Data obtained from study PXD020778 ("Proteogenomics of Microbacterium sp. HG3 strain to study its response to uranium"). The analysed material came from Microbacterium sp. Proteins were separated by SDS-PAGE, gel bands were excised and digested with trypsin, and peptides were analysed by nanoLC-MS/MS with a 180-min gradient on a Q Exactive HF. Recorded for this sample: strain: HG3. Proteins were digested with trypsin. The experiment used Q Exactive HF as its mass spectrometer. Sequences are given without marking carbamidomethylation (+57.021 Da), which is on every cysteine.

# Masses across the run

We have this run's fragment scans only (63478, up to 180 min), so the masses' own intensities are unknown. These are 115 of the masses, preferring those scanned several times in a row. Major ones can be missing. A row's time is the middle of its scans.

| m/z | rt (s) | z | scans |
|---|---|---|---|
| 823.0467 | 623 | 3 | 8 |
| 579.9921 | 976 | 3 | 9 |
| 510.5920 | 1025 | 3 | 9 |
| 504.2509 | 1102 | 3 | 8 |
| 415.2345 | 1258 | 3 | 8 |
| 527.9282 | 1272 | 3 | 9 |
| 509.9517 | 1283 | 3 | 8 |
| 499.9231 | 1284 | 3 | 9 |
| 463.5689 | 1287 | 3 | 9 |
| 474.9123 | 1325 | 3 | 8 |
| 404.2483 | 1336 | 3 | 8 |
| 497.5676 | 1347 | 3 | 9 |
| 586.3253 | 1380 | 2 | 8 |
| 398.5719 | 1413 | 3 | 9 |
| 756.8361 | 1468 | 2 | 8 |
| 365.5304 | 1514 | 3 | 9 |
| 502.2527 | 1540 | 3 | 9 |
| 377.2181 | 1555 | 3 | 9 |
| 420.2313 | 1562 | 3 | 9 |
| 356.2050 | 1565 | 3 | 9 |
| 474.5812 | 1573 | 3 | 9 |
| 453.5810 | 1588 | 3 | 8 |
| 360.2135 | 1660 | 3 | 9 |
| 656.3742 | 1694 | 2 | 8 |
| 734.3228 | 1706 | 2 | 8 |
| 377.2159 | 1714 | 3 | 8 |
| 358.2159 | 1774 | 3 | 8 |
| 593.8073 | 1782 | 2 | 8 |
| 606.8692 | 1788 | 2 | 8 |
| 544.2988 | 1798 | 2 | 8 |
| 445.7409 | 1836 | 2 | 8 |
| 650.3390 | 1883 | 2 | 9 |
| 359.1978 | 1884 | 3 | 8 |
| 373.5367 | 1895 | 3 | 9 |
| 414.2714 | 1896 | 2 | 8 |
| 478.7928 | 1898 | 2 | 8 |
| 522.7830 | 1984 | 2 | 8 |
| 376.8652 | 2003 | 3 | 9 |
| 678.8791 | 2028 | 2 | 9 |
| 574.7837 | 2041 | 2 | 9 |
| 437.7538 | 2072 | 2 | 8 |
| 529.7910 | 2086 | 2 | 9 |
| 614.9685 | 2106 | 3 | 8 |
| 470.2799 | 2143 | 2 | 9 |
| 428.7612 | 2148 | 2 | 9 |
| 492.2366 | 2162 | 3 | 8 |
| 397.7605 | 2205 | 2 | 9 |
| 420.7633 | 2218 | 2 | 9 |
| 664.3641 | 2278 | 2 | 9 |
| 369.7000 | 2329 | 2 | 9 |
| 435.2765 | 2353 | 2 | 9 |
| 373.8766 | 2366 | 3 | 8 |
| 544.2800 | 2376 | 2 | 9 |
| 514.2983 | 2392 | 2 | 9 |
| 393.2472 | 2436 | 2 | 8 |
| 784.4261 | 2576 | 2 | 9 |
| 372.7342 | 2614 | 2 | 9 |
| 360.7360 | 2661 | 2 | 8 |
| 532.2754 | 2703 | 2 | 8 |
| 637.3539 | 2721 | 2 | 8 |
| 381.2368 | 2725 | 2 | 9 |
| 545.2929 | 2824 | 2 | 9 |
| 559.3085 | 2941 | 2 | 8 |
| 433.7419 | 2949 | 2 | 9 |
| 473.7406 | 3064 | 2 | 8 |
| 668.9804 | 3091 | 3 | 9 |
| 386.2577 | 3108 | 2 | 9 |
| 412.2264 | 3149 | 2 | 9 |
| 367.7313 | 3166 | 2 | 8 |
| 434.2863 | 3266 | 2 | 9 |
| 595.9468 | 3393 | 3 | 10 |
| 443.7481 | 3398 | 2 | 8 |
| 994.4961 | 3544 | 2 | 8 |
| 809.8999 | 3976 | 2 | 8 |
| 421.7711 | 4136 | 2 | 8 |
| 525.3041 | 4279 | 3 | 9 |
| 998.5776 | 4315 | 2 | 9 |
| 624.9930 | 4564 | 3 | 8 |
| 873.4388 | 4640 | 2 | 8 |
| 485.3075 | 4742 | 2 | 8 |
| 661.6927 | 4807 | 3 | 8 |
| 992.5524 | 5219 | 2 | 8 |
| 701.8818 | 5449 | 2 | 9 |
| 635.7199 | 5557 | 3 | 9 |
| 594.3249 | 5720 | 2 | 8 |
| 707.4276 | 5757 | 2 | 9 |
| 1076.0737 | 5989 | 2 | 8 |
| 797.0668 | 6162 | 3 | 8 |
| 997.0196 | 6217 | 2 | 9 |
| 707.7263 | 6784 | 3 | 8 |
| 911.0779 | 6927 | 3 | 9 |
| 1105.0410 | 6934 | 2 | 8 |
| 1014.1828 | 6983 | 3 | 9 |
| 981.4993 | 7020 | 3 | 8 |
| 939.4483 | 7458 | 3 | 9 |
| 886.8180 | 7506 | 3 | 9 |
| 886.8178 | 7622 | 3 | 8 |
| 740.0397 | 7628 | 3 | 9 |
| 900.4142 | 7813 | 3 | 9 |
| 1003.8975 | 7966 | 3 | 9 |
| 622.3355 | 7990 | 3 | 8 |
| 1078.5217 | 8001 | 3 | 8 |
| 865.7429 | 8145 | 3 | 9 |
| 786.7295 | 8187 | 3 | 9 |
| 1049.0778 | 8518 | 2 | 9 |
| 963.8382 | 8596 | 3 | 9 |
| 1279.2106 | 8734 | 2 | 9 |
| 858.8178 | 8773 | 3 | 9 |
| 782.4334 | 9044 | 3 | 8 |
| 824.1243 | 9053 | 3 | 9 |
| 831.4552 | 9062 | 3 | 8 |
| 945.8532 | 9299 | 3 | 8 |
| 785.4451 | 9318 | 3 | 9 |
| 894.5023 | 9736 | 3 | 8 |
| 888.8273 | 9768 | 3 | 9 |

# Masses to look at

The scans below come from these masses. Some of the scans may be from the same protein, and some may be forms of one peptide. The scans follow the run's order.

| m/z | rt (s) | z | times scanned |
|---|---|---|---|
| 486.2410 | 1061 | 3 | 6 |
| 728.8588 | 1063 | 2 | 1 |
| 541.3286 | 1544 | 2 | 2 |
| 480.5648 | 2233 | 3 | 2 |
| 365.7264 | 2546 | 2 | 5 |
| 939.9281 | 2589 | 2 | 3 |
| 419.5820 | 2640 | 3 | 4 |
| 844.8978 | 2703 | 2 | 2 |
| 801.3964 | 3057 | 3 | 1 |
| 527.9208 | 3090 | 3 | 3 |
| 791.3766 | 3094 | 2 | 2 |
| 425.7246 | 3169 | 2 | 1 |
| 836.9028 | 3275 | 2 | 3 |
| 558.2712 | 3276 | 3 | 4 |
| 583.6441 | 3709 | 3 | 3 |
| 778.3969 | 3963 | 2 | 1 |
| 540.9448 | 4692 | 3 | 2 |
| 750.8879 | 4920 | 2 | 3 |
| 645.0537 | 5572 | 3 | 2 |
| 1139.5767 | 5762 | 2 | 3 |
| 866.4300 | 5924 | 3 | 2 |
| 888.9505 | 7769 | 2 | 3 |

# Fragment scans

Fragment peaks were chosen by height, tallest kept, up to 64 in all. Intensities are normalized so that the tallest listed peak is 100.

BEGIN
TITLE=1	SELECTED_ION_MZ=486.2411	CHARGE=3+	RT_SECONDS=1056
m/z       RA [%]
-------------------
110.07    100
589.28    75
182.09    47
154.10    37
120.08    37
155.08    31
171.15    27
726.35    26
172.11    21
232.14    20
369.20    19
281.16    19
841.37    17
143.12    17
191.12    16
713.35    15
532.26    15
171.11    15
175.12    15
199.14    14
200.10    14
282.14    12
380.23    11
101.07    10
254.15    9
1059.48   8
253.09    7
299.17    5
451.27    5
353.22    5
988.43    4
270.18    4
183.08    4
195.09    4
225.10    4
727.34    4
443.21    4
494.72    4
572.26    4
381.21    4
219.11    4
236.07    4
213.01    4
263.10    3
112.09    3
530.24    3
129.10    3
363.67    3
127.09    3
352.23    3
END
Rank 1: QAVVAFDHGYHGR - 99%
Protein: 4-aminobutyrate--2-oxoglutarate transaminase (gabT, A0ACD4B3L7, Microbacterium maritypicum)
Ion assignments:
m/z 110.07: imm(H)
m/z 589.28: y_5
m/z 182.09: b_2-18
m/z 120.08: imm(F)
m/z 171.15: VV-28 internal
m/z 726.35: y_6
m/z 172.11: a_2
m/z 232.14: y_2
m/z 369.20: y_3
m/z 281.16: b_3-18
m/z 841.37: y_7
m/z 143.12: AV-28 internal
m/z 191.12: AF-28 internal
m/z 713.35: b_7-18
m/z 532.26: y_4
m/z 171.11: AV internal
m/z 175.12: y_1
m/z 199.14: VV internal
m/z 200.10: b_2
m/z 282.14: b_3-17
m/z 380.23: b_4-18
m/z 101.07: a_1
m/z 1059.48: y_9
m/z 253.09: DH internal
m/z 299.17: b_3
m/z 451.27: b_5-18
m/z 988.43: y_8
m/z 270.18: AVV internal
m/z 183.08: b_2-17
m/z 195.09: HG internal
m/z 225.10: DH-28 internal
m/z 494.72: y_8(2+)
m/z 572.26: y_5-17
m/z 381.21: b_4-17
m/z 219.11: AF internal
m/z 263.10: FD internal
m/z 112.09: imm(R-17)
m/z 530.24: y_9(2+)
m/z 363.67: y_6(2+)

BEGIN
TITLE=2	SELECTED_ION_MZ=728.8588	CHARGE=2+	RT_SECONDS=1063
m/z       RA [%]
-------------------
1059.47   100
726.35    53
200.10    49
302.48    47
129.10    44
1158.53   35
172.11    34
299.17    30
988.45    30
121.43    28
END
The same neutral mass as scan 1, at another charge and at about the same time. Shared peaks include scan 1's b_2, b_3, y_6, y_8 and y_9.
Rank 1: QAVVAFDHGYHGR - 90%
Protein: 4-aminobutyrate--2-oxoglutarate transaminase (gabT, A0ACD4B3L7, Microbacterium maritypicum)
Ion assignments:
m/z 1059.47: y_9
m/z 726.35: y_6
m/z 200.10: b_2
m/z 1158.53: y_10
m/z 172.11: a_2
m/z 299.17: b_3
m/z 988.45: y_8

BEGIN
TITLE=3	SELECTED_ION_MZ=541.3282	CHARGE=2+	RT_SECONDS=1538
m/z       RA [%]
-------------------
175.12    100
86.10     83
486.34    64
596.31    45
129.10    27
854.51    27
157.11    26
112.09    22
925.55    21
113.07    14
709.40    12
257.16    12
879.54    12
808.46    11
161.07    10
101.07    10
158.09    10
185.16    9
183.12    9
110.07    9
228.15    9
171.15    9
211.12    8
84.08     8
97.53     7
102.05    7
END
Rank 1: RAPVGDLVVR - 99%
Ion assignments:
m/z 175.12: y_1
m/z 86.10: imm(L/I)
m/z 486.34: y_4
m/z 596.31: b_6
m/z 854.51: y_8
m/z 157.11: y_1-18
m/z 112.09: imm(R-17)
m/z 925.55: y_9
m/z 709.40: b_7
m/z 257.16: y_2-17
m/z 808.46: b_8
m/z 158.09: y_1-17
m/z 228.15: b_2
m/z 211.12: b_2-17

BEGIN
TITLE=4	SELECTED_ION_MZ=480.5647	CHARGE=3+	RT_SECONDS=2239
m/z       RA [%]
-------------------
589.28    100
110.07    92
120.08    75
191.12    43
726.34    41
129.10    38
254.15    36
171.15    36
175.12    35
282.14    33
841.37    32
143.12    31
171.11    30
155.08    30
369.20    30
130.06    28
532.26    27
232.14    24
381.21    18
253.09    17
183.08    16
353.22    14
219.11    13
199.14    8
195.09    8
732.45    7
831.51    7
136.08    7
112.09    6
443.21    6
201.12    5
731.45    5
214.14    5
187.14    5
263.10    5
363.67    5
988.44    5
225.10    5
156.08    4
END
Relative to scan 1, the neutral mass is about 17.03 Da lighter. Shared peaks include that scan's y_2, y_3, y_4, y_5, y_6, y_6(2+), y_7 and y_8. Shifted by that mass: that scan's b_2 to 183.08, b_3 to 282.14.
Rank 1: (-17.03)-QAVVAFDHGYHGR - 99%
Protein: 4-aminobutyrate--2-oxoglutarate transaminase (gabT, A0ACD4B3L7, Microbacterium maritypicum)
Ion assignments:
m/z 589.28: y_5
m/z 110.07: imm(H)
m/z 120.08: imm(F)
m/z 191.12: AF-28 internal
m/z 726.34: y_6
m/z 254.15: a_3
m/z 171.15: VV-28 internal
m/z 175.12: y_1
m/z 282.14: b_3
m/z 841.37: y_7
m/z 143.12: AV-28 internal
m/z 171.11: AV internal
m/z 155.08: a_2
m/z 369.20: y_3
m/z 532.26: y_4
m/z 232.14: y_2
m/z 381.21: b_4
m/z 253.09: DH internal
m/z 183.08: b_2
m/z 353.22: a_4
m/z 219.11: AF internal
m/z 199.14: VV internal
m/z 195.09: HG internal
m/z 136.08: imm(Y)
m/z 112.09: imm(R-17)
m/z 263.10: FD internal
m/z 363.67: y_6(2+)
m/z 988.44: y_8
m/z 225.10: DH-28 internal

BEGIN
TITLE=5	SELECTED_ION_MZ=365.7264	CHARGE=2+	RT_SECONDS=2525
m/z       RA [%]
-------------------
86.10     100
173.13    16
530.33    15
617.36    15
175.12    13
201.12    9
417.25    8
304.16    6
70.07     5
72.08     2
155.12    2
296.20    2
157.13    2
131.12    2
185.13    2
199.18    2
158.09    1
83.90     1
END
Rank 1: not identified

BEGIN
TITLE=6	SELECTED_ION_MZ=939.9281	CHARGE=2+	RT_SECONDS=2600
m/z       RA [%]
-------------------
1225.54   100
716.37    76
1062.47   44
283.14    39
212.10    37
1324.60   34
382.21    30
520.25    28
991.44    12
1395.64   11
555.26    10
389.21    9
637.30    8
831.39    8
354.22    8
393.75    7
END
Rank 1: ASNPNAVYACDPVMGNAK - 99%
Ion assignments:
m/z 1225.54: y_11
m/z 716.37: y_7
m/z 1062.47: y_10
m/z 283.14: PNA internal
m/z 212.10: NP internal
m/z 1324.60: y_12
m/z 382.21: PNAV internal
m/z 520.25: y_5
m/z 991.44: y_9
m/z 1395.64: y_13
m/z 555.26: b_6
m/z 389.21: y_4
m/z 637.30: b_7-17
m/z 831.39: y_8

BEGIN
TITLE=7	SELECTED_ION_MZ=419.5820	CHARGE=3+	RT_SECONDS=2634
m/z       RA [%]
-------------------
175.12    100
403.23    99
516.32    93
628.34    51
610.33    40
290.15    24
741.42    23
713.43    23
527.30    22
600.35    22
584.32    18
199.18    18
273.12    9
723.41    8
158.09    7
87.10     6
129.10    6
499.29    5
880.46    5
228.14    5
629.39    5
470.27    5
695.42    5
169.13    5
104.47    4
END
Rank 1: AREIGTILIDR - 99%
Protein: 4-aminobutyrate--2-oxoglutarate transaminase (gabT, A0ACD4B3L7, Microbacterium maritypicum)
Ion assignments:
m/z 175.12: y_1
m/z 403.23: y_3
m/z 516.32: y_4
m/z 628.34: b_6
m/z 610.33: b_6-18
m/z 290.15: y_2
m/z 741.42: b_7
m/z 713.43: a_7
m/z 527.30: b_5
m/z 600.35: a_6
m/z 273.12: y_2-17
m/z 723.41: b_7-18
m/z 158.09: y_1-17
m/z 228.14: b_2
m/z 470.27: b_4

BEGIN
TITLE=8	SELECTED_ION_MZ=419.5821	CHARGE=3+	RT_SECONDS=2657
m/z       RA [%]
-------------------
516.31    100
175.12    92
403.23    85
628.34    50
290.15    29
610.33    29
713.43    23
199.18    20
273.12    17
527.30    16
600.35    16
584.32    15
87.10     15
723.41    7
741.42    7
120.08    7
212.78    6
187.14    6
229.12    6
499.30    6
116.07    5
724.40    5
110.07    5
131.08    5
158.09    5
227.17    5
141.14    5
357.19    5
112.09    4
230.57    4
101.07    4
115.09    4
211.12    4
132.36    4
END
Same precursor as scan 7 and at about the same time. Recurring here: scan 7's b_5, b_6, b_7, y_1, y_2, y_3 and y_4.
Rank 1: AREIGTILIDR - 99%
Protein: 4-aminobutyrate--2-oxoglutarate transaminase (gabT, A0ACD4B3L7, Microbacterium maritypicum)
Ion assignments:
m/z 516.31: y_4
m/z 175.12: y_1
m/z 403.23: y_3
m/z 628.34: b_6
m/z 290.15: y_2
m/z 610.33: b_6-18
m/z 713.43: a_7
m/z 199.18: IL-28 internal
m/z 273.12: y_2-17
m/z 527.30: b_5
m/z 600.35: a_6
m/z 723.41: b_7-18
m/z 741.42: b_7
m/z 229.12: ID internal
m/z 499.30: a_5
m/z 724.40: b_7-17
m/z 158.09: y_1-17
m/z 227.17: IL internal
m/z 357.19: b_3
m/z 112.09: imm(R-17)
m/z 211.12: b_2-17

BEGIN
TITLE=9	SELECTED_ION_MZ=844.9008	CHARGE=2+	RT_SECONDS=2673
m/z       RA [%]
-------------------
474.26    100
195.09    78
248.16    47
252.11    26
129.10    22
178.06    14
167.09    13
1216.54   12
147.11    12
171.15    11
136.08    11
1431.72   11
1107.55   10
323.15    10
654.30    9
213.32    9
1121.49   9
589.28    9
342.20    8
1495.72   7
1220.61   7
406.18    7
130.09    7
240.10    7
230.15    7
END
Rank 1: GHGAM(+15.99)IAAEFVDPETK - 99%
Protein: 4-aminobutyrate--2-oxoglutarate transaminase (gabT, A0ACD4B3L7, Microbacterium maritypicum)
Ion assignments:
m/z 474.26: y_4
m/z 195.09: b_2
m/z 248.16: y_2
m/z 252.11: b_3
m/z 129.10: y_1-18
m/z 167.09: a_2
m/z 147.11: y_1
m/z 323.15: b_4
m/z 654.30: b_7
m/z 589.28: y_5
m/z 406.18: b_5-64
m/z 130.09: y_1-17
m/z 230.15: y_2-18

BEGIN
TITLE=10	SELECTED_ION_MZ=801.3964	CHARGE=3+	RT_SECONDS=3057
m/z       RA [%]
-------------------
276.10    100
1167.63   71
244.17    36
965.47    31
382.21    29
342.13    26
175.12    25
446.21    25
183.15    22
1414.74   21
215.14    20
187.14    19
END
Rank 1: AGM(+15.99)VAPDETTFVYLEGRPHAPK - 60%
Ion assignments:
m/z 276.10: b_3
m/z 1167.63: y_10
m/z 244.17: y_2
m/z 382.21: b_5-64
m/z 342.13: PDE internal
m/z 446.21: b_5

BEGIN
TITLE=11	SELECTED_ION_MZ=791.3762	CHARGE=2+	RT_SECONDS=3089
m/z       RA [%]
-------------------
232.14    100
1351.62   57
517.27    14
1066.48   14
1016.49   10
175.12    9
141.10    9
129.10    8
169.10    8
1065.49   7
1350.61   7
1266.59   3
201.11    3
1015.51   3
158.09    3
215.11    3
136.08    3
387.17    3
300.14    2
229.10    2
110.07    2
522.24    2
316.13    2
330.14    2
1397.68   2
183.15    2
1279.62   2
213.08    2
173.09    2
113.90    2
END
Rank 1: APMSYPFRDGLDGR - 90%
Protein: 4-aminobutyrate--2-oxoglutarate transaminase (gabT, A0ACD4B3L7, Microbacterium maritypicum)
Ion assignments:
m/z 232.14: y_2
m/z 517.27: y_5
m/z 175.12: y_1
m/z 141.10: a_2
m/z 169.10: b_2
m/z 1065.49: b_9
m/z 1350.61: b_12
m/z 201.11: PM-28 internal
m/z 1015.51: y_9-17
m/z 158.09: y_1-17
m/z 215.11: y_2-17
m/z 136.08: imm(Y)
m/z 387.17: b_4
m/z 300.14: b_3
m/z 229.10: PM internal
m/z 316.13: PMS internal
m/z 330.14: y_3-17

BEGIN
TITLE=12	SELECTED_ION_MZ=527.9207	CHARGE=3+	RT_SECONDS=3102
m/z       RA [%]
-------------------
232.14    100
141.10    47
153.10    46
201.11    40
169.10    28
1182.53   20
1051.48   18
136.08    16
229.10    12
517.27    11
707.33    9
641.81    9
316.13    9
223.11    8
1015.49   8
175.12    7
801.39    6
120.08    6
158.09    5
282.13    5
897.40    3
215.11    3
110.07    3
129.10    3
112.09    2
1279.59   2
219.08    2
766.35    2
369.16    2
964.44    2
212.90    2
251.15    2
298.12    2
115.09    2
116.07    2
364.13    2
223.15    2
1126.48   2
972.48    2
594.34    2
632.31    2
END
Same neutral mass as scan 11, at another charge and at about the same time. Shared peaks include that scan's b_2, y_1, y_2 and y_5.
Rank 1: APMSYPFRDGLDGR - 90%
Protein: 4-aminobutyrate--2-oxoglutarate transaminase (gabT, A0ACD4B3L7, Microbacterium maritypicum)
Ion assignments:
m/z 232.14: y_2
m/z 141.10: a_2
m/z 201.11: PM-28 internal
m/z 169.10: b_2
m/z 136.08: imm(Y)
m/z 229.10: PM internal
m/z 517.27: y_5
m/z 707.33: y_12(2+)
m/z 641.81: y_11(2+)
m/z 316.13: PMS internal
m/z 1015.49: y_9-17
m/z 175.12: y_1
m/z 120.08: imm(F)
m/z 158.09: y_1-17
m/z 282.13: b_3-18
m/z 215.11: y_2-17
m/z 112.09: imm(R-17)
m/z 219.08: MS internal
m/z 369.16: b_4-18
m/z 298.12: PMS-18 internal

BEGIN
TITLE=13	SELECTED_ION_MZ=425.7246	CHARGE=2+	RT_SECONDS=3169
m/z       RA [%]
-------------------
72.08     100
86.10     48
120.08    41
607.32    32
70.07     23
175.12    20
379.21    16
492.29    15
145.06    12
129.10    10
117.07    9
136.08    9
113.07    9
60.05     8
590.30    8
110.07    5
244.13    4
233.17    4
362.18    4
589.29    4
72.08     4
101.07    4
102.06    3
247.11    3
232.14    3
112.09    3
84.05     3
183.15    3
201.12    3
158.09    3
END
Rank 1: SGVDIFGR - 99%
Ion assignments:
m/z 72.08: imm(V)
m/z 86.10: imm(L/I)
m/z 120.08: imm(F)
m/z 607.32: y_5
m/z 175.12: y_1
m/z 379.21: y_3
m/z 492.29: y_4
m/z 145.06: b_2
m/z 117.07: a_2
m/z 60.05: a_1
m/z 590.30: y_5-17
m/z 244.13: b_3
m/z 362.18: y_3-17
m/z 232.14: y_2
m/z 112.09: imm(R-17)
m/z 158.09: y_1-17

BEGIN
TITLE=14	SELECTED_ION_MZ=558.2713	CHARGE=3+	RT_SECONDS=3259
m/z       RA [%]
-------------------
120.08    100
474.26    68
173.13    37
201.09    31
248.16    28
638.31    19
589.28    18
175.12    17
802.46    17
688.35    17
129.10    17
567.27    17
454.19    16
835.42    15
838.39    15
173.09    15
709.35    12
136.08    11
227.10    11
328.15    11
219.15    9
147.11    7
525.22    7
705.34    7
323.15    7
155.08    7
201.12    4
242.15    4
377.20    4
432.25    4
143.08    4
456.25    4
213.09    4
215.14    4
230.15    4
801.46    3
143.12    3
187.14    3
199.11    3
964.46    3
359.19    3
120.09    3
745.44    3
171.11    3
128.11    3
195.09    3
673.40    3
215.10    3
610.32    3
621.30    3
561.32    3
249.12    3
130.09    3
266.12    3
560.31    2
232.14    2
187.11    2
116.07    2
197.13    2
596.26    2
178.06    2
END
Compared with scan 9, the neutral mass is about 15.99 Da lighter. Shared peaks include scan 9's b_2, b_4, y_1, y_2, y_4 and y_5. Shifted by that mass: that scan's b_7 to 638.31.
Rank 1: GHGAMIAAEFVDPETK - 99%
Protein: 4-aminobutyrate--2-oxoglutarate transaminase (gabT, A0ACD4B3L7, Microbacterium maritypicum)
Ion assignments:
m/z 120.08: imm(F)
m/z 474.26: y_4
m/z 201.09: AE internal
m/z 248.16: y_2
m/z 638.31: b_7
m/z 589.28: y_5
m/z 688.35: y_6
m/z 129.10: y_1-18
m/z 567.27: b_6
m/z 454.19: b_5
m/z 835.42: y_7
m/z 838.39: b_9
m/z 173.09: AE-28 internal
m/z 709.35: b_8
m/z 227.10: PE internal
m/z 328.15: PET internal
m/z 147.11: y_1
m/z 323.15: b_4
m/z 377.20: y_3
m/z 143.08: AA internal
m/z 456.25: y_4-18
m/z 213.09: DP internal
m/z 230.15: y_2-18
m/z 199.11: PE-28 internal
m/z 964.46: y_8
m/z 359.19: y_3-18
m/z 195.09: b_2
m/z 215.10: VD internal
m/z 610.32: y_11(2+)
m/z 130.09: y_1-17
m/z 266.12: HGA internal
m/z 187.11: VD-28 internal
m/z 116.07: y_2-17(2+)

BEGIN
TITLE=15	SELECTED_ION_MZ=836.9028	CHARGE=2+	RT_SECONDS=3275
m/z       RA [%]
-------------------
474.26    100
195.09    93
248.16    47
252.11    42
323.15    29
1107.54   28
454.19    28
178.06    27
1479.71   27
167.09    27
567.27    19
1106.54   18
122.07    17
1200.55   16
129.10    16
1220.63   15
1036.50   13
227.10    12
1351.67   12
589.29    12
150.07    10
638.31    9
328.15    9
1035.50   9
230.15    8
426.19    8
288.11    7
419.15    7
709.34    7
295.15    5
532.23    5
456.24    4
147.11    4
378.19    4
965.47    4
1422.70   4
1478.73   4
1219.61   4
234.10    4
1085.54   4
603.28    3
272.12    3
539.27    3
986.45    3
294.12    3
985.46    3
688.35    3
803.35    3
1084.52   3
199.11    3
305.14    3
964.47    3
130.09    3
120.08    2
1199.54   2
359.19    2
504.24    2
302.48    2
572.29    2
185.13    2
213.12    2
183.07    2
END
The same neutral mass as scan 14, in a different charge state and at about the same time. Recurring here: that scan's b_7, b_8, y_1, y_2, y_4, y_5, y_6 and y_8.
Rank 1: GHGAMIAAEFVDPETK - 99%
Protein: 4-aminobutyrate--2-oxoglutarate transaminase (gabT, A0ACD4B3L7, Microbacterium maritypicum)
Ion assignments:
m/z 474.26: y_4
m/z 195.09: b_2
m/z 248.16: y_2
m/z 252.11: b_3
m/z 323.15: b_4
m/z 454.19: b_5
m/z 167.09: a_2
m/z 567.27: b_6
m/z 1106.54: y_10
m/z 129.10: y_1-18
m/z 227.10: PE internal
m/z 589.29: y_5
m/z 638.31: b_7
m/z 328.15: PET internal
m/z 1035.50: y_9
m/z 230.15: y_2-18
m/z 426.19: a_5
m/z 709.34: b_8
m/z 295.15: a_4
m/z 456.24: y_4-18
m/z 147.11: y_1
m/z 1478.73: y_14
m/z 1219.61: y_11
m/z 234.10: b_3-18
m/z 272.12: AAE internal
m/z 539.27: a_6
m/z 985.46: b_10
m/z 688.35: y_6
m/z 1084.52: b_11
m/z 199.11: PE-28 internal
m/z 305.14: b_4-18
m/z 964.47: y_8
m/z 130.09: y_1-17
m/z 120.08: imm(F)
m/z 1199.54: b_12
m/z 359.19: y_3-18
m/z 185.13: IA internal

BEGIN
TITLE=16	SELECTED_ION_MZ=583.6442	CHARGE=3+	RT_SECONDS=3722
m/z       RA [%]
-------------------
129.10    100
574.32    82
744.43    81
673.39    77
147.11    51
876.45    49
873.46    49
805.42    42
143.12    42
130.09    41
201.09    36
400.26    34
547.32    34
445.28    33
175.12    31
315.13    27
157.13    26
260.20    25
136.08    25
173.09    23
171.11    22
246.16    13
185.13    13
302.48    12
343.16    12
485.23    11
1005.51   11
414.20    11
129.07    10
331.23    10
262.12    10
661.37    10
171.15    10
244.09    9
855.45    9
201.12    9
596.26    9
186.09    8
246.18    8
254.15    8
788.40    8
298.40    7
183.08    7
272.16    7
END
Rank 1: KSALFNSGAEAVENAIK - 99%
Protein: 4-aminobutyrate--2-oxoglutarate transaminase (gabT, A0ACD4B3L7, Microbacterium maritypicum)
Ion assignments:
m/z 129.10: y_1-18
m/z 574.32: y_5
m/z 744.43: y_7
m/z 673.39: y_6
m/z 147.11: y_1
m/z 876.45: b_9
m/z 873.46: y_8
m/z 805.42: b_8
m/z 143.12: AV-28 internal
m/z 130.09: y_1-17
m/z 201.09: AE internal
m/z 400.26: b_4
m/z 547.32: b_5
m/z 445.28: y_4
m/z 315.13: ENA internal
m/z 157.13: AL-28 internal
m/z 260.20: y_2
m/z 173.09: AE-28 internal
m/z 171.11: AV internal
m/z 185.13: AL internal
m/z 343.16: VEN internal
m/z 1005.51: b_10
m/z 414.20: AVEN internal
m/z 129.07: GA internal
m/z 331.23: y_3
m/z 262.12: FN internal
m/z 661.37: b_6
m/z 244.09: EN internal
m/z 855.45: y_8-18
m/z 186.09: NA internal
m/z 254.15: SAL-18 internal
m/z 788.40: b_8-17
m/z 183.08: AE-18 internal
m/z 272.16: SAL internal

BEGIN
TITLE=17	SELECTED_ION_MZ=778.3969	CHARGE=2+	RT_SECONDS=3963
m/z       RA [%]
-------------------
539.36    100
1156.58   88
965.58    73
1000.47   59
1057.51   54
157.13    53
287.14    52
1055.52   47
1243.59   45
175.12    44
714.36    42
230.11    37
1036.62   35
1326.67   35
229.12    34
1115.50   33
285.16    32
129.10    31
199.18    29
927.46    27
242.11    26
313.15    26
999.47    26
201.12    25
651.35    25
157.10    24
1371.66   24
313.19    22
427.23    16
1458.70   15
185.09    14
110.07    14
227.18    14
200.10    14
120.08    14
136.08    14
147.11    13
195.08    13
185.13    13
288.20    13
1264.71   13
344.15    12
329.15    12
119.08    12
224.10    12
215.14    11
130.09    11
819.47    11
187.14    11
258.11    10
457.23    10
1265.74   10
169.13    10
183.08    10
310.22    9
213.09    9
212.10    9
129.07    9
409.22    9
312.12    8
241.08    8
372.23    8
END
Rank 1: TQGIVGNNFSSYIR - 99%
Ion assignments:
m/z 1156.58: y_10
m/z 1000.47: y_8
m/z 1057.51: y_9
m/z 287.14: b_3
m/z 175.12: y_1
m/z 230.11: b_2
m/z 1326.67: y_12
m/z 120.08: imm(F)
m/z 136.08: imm(Y)
m/z 288.20: y_2
m/z 213.09: b_2-17
m/z 212.10: b_2-18
Another precursor seems to contribute: LAQEADLDLVEVAPNSKPPVVK (3+, m/z 778.10): y_1 147.11, b_2 185.13, b_3 313.19, y_5 539.36, y_9 965.58, y_10 1036.62

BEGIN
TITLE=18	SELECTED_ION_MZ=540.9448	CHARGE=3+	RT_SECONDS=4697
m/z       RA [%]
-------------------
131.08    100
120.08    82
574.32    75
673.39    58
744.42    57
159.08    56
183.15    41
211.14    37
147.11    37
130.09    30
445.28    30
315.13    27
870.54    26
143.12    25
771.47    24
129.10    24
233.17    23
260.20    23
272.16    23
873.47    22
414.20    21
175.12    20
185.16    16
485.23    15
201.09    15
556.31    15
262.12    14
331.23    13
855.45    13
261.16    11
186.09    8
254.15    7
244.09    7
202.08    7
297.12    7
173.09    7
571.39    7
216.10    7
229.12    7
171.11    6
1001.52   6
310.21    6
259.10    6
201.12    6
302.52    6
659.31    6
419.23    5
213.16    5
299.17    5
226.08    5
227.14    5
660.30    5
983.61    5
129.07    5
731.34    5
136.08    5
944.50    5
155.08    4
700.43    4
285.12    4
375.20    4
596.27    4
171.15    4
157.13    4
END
Relative to scan 16, the neutral mass is about 128.10 Da lighter. Shared peaks include scan 16's y_1, y_2, y_3, y_4, y_5, y_6, y_7 and y_8. Shifted by that mass: scan 16's b_4 to 272.16 (b_3 here), b_5 to 419.23 (b_4 here).
Rank 1: SALFNSGAEAVENAIK - 99%
Protein: 4-aminobutyrate--2-oxoglutarate transaminase (gabT, A0ACD4B3L7, Microbacterium maritypicum)
Ion assignments:
m/z 131.08: a_2
m/z 120.08: imm(F)
m/z 574.32: y_5
m/z 673.39: y_6
m/z 744.42: y_7
m/z 159.08: b_2
m/z 147.11: y_1
m/z 130.09: y_1-17
m/z 445.28: y_4
m/z 315.13: ENA internal
m/z 143.12: AV-28 internal
m/z 129.10: y_1-18
m/z 233.17: LF-28 internal
m/z 260.20: y_2
m/z 272.16: b_3
m/z 873.47: y_8
m/z 414.20: AVEN internal
m/z 201.09: AE internal
m/z 556.31: y_5-18
m/z 262.12: FN internal
m/z 331.23: y_3
m/z 855.45: y_8-18
m/z 261.16: LF internal
m/z 186.09: NA internal
m/z 254.15: b_3-18
m/z 244.09: EN internal
m/z 202.08: NS internal
m/z 297.12: ENA-18 internal
m/z 173.09: AE-28 internal
m/z 216.10: SGA internal
m/z 229.12: VE internal
m/z 171.11: AV internal
m/z 1001.52: y_10
m/z 259.10: NSG internal
m/z 201.12: VE-28 internal
m/z 659.31: b_7-18
m/z 419.23: b_4
m/z 299.17: NAI internal
m/z 226.08: EN-18 internal
m/z 660.30: b_7-17
m/z 129.07: GA internal
m/z 944.50: y_9
m/z 375.20: LFN internal

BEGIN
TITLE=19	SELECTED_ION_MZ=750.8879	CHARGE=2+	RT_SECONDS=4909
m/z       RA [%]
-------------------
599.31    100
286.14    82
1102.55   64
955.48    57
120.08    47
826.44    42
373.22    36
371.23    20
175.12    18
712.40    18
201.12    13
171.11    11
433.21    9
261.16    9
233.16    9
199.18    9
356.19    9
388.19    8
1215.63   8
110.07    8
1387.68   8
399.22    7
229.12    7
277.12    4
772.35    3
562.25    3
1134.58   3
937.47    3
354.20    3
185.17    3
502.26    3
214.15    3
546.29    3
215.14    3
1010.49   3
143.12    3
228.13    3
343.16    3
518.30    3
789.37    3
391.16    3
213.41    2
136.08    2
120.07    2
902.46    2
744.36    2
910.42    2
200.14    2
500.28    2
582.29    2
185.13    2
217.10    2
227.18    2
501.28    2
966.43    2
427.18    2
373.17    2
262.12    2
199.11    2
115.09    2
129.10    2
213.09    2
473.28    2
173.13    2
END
Rank 1: LGDLFENLPEPTR - 99%
Ion assignments:
m/z 599.31: y_5
m/z 286.14: b_3
m/z 1102.55: y_9
m/z 955.48: y_8
m/z 120.08: imm(F)
m/z 826.44: y_7
m/z 373.22: y_3
m/z 371.23: a_4
m/z 175.12: y_1
m/z 712.40: y_6
m/z 201.12: DL-28 internal
m/z 171.11: b_2
m/z 433.21: GDLF internal
m/z 261.16: LF internal
m/z 233.16: LF-28 internal
m/z 356.19: y_3-17
m/z 1215.63: y_10
m/z 1387.68: y_12
m/z 399.22: b_4
m/z 229.12: DL internal
m/z 277.12: FE internal
m/z 772.35: b_7-17
m/z 937.47: y_8-18
m/z 502.26: y_4
m/z 546.29: b_5
m/z 143.12: a_2
m/z 228.13: NL internal
m/z 518.30: a_5
m/z 789.37: b_7
m/z 391.16: FEN internal
m/z 902.46: b_8
m/z 200.14: NL-28 internal
m/z 582.29: y_5-17
m/z 199.11: PT internal

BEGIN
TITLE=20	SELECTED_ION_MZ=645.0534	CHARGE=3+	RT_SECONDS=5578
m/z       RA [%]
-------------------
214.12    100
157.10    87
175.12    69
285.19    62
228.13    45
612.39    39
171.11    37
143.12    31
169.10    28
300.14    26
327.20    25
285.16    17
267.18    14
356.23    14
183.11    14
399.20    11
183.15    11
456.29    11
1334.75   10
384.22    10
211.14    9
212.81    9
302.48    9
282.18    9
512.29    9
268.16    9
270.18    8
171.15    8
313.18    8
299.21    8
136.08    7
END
Rank 1: GVGVAVVPAMVLLDRPALR - 90%
Protein: LysR family transcriptional regulator (MLI01_29650, A0A4Y4BCC3, Microbacterium maritypicum)
Ion assignments:
m/z 214.12: b_3
m/z 157.10: b_2
m/z 175.12: y_1
m/z 285.19: a_4
m/z 228.13: GVA internal
m/z 612.39: y_5
m/z 171.11: VA internal
m/z 143.12: VA-28 internal
m/z 169.10: PA internal
m/z 300.14: PAM internal
m/z 327.20: VGVA internal
m/z 356.23: a_5
m/z 399.20: VPAM internal
m/z 456.29: y_4
m/z 1334.75: y_12-17
m/z 384.22: b_5
m/z 282.18: PAL internal
m/z 268.16: VPA internal
m/z 270.18: VAV internal
m/z 313.18: b_4

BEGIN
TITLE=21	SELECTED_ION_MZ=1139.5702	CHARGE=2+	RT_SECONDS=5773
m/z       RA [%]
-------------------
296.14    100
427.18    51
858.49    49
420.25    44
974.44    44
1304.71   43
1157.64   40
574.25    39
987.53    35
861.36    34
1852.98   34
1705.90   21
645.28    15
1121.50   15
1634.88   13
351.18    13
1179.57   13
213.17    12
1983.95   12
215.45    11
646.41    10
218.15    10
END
Rank 1: TGHMFASEIFGIEPDLITTAK - 99%
Protein: 4-aminobutyrate--2-oxoglutarate transaminase (gabT, A0ACD4B3L7, Microbacterium maritypicum)
Ion assignments:
m/z 296.14: b_3
m/z 427.18: b_4
m/z 858.49: y_8
m/z 420.25: y_4
m/z 974.44: b_9
m/z 1304.71: y_12
m/z 1157.64: y_11
m/z 574.25: b_5
m/z 987.53: y_9
m/z 861.36: b_8
m/z 645.28: b_6
m/z 1121.50: b_10
m/z 646.41: y_6
m/z 218.15: y_2

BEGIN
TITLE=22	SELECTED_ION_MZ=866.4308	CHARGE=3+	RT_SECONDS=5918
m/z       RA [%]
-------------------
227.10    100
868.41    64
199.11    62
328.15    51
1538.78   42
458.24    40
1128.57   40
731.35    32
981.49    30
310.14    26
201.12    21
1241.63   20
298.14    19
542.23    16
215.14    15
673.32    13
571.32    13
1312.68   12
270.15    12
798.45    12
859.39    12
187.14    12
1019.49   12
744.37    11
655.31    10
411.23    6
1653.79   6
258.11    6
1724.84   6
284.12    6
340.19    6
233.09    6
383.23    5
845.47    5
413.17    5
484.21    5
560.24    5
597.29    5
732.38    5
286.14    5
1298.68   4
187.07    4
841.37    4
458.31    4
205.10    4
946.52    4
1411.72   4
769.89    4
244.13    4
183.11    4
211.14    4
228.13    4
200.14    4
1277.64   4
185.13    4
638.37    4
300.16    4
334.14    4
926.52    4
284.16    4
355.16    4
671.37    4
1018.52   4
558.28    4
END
Rank 1: VTPETMTLADPEAIFIHCLPADR - 99%
Ion assignments:
m/z 868.41: y_7
m/z 328.15: TPE internal
m/z 1538.78: y_13
m/z 458.24: y_4
m/z 1128.57: y_9
m/z 731.35: y_6
m/z 981.49: y_8
m/z 310.14: TPE-18 internal
m/z 201.12: b_2
m/z 1241.63: y_10
m/z 298.14: PEA internal
m/z 673.32: PETMTL internal
m/z 571.32: y_5
m/z 1312.68: y_11
m/z 411.23: PEAI internal
m/z 1653.79: y_14
m/z 1724.84: y_15
m/z 284.12: ADP internal
m/z 413.17: ADPE internal
m/z 560.24: PETMT internal
m/z 769.89: y_13(2+)
m/z 183.11: b_2-18
m/z 300.16: LAD internal
m/z 334.14: TMT internal
m/z 671.37: PEAIFI internal

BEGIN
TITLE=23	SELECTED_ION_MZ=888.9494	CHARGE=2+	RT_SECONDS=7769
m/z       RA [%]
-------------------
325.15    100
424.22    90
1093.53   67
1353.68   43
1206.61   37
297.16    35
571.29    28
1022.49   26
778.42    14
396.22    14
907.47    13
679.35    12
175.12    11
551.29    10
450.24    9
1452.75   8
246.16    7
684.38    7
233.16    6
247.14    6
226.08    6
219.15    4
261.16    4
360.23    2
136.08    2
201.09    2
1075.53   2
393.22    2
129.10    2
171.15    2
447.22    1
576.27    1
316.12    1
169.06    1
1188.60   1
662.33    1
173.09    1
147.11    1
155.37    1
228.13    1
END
Rank 1: AN(-17.03)GVVFIADEVQTGFAR - 70%
Protein: 4-aminobutyrate--2-oxoglutarate transaminase (gabT, A0ACD4B3L7, Microbacterium maritypicum), if the peptide is right
Ion assignments:
m/z 325.15: b_4
m/z 424.22: b_5
m/z 1093.53: y_10
m/z 1353.68: y_12
m/z 1206.61: y_11
m/z 297.16: a_4
m/z 571.29: b_6
m/z 1022.49: y_9
m/z 778.42: y_7
m/z 396.22: a_5
m/z 907.47: y_8
m/z 679.35: y_6
m/z 175.12: y_1
m/z 551.29: y_5
m/z 450.24: y_4
m/z 1452.75: y_13
m/z 246.16: y_2
m/z 684.38: b_7
m/z 233.16: FI-28 internal
m/z 247.14: VF internal
m/z 226.08: b_3
m/z 219.15: VF-28 internal
m/z 261.16: FI internal
m/z 360.23: VFI internal
m/z 1075.53: y_10-18
m/z 393.22: y_3
m/z 447.22: FIAD internal
m/z 316.12: ADE internal
m/z 169.06: b_2
m/z 1188.60: y_11-18
m/z 662.33: y_6-17
m/z 228.13: VQ internal

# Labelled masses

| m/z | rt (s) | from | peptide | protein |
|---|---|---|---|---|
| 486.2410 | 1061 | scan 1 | QAVVAFDHGYHGR | gabT |
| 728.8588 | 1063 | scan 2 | QAVVAFDHGYHGR | gabT |
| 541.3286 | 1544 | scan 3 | RAPVGDLVVR | - |
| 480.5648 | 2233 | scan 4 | (-17.03)-QAVVAFDHGYHGR | gabT |
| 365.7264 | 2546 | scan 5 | unassigned | - |
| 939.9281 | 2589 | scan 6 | ASNPNAVYACDPVMGNAK | - |
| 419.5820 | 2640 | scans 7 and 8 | AREIGTILIDR | gabT |
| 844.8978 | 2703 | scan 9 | GHGAM(+15.99)IAAEFVDPETK | gabT |
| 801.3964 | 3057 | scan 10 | AGM(+15.99)VAPDETTFVYLEGRPHAPK (uncertain) | - |
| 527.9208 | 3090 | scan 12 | APMSYPFRDGLDGR | gabT |
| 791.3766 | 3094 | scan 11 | APMSYPFRDGLDGR | gabT |
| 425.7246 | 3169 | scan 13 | SGVDIFGR | - |
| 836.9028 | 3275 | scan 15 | GHGAMIAAEFVDPETK | gabT |
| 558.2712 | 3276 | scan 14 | GHGAMIAAEFVDPETK | gabT |
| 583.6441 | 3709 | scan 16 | KSALFNSGAEAVENAIK | gabT |
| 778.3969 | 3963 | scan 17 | TQGIVGNNFSSYIR | - |
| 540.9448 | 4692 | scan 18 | SALFNSGAEAVENAIK | gabT |
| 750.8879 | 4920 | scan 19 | LGDLFENLPEPTR | - |
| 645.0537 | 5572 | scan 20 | GVGVAVVPAMVLLDRPALR | LysR family transcriptional regulator (A0A4Y4BCC3) |
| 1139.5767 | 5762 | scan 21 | TGHMFASEIFGIEPDLITTAK | gabT |
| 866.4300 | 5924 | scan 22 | VTPETMTLADPEAIFIHCLPADR | - |
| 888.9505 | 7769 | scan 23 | AN(-17.03)GVVFIADEVQTGFAR (uncertain) | gabT, if the peptide is right |

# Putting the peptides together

- Scans 1, 2, 4, 7, 8, 9, 11, 12, 14, 15, 16, 18 and 21: 7 peptides of 4-aminobutyrate--2-oxoglutarate transaminase (gabT, A0ACD4B3L7, Microbacterium maritypicum). These scans cover residues 133-149, 158-170, 198-211, 278-298, 354-364 and 380-395 of its 454 residues. Scan 23 may belong here too.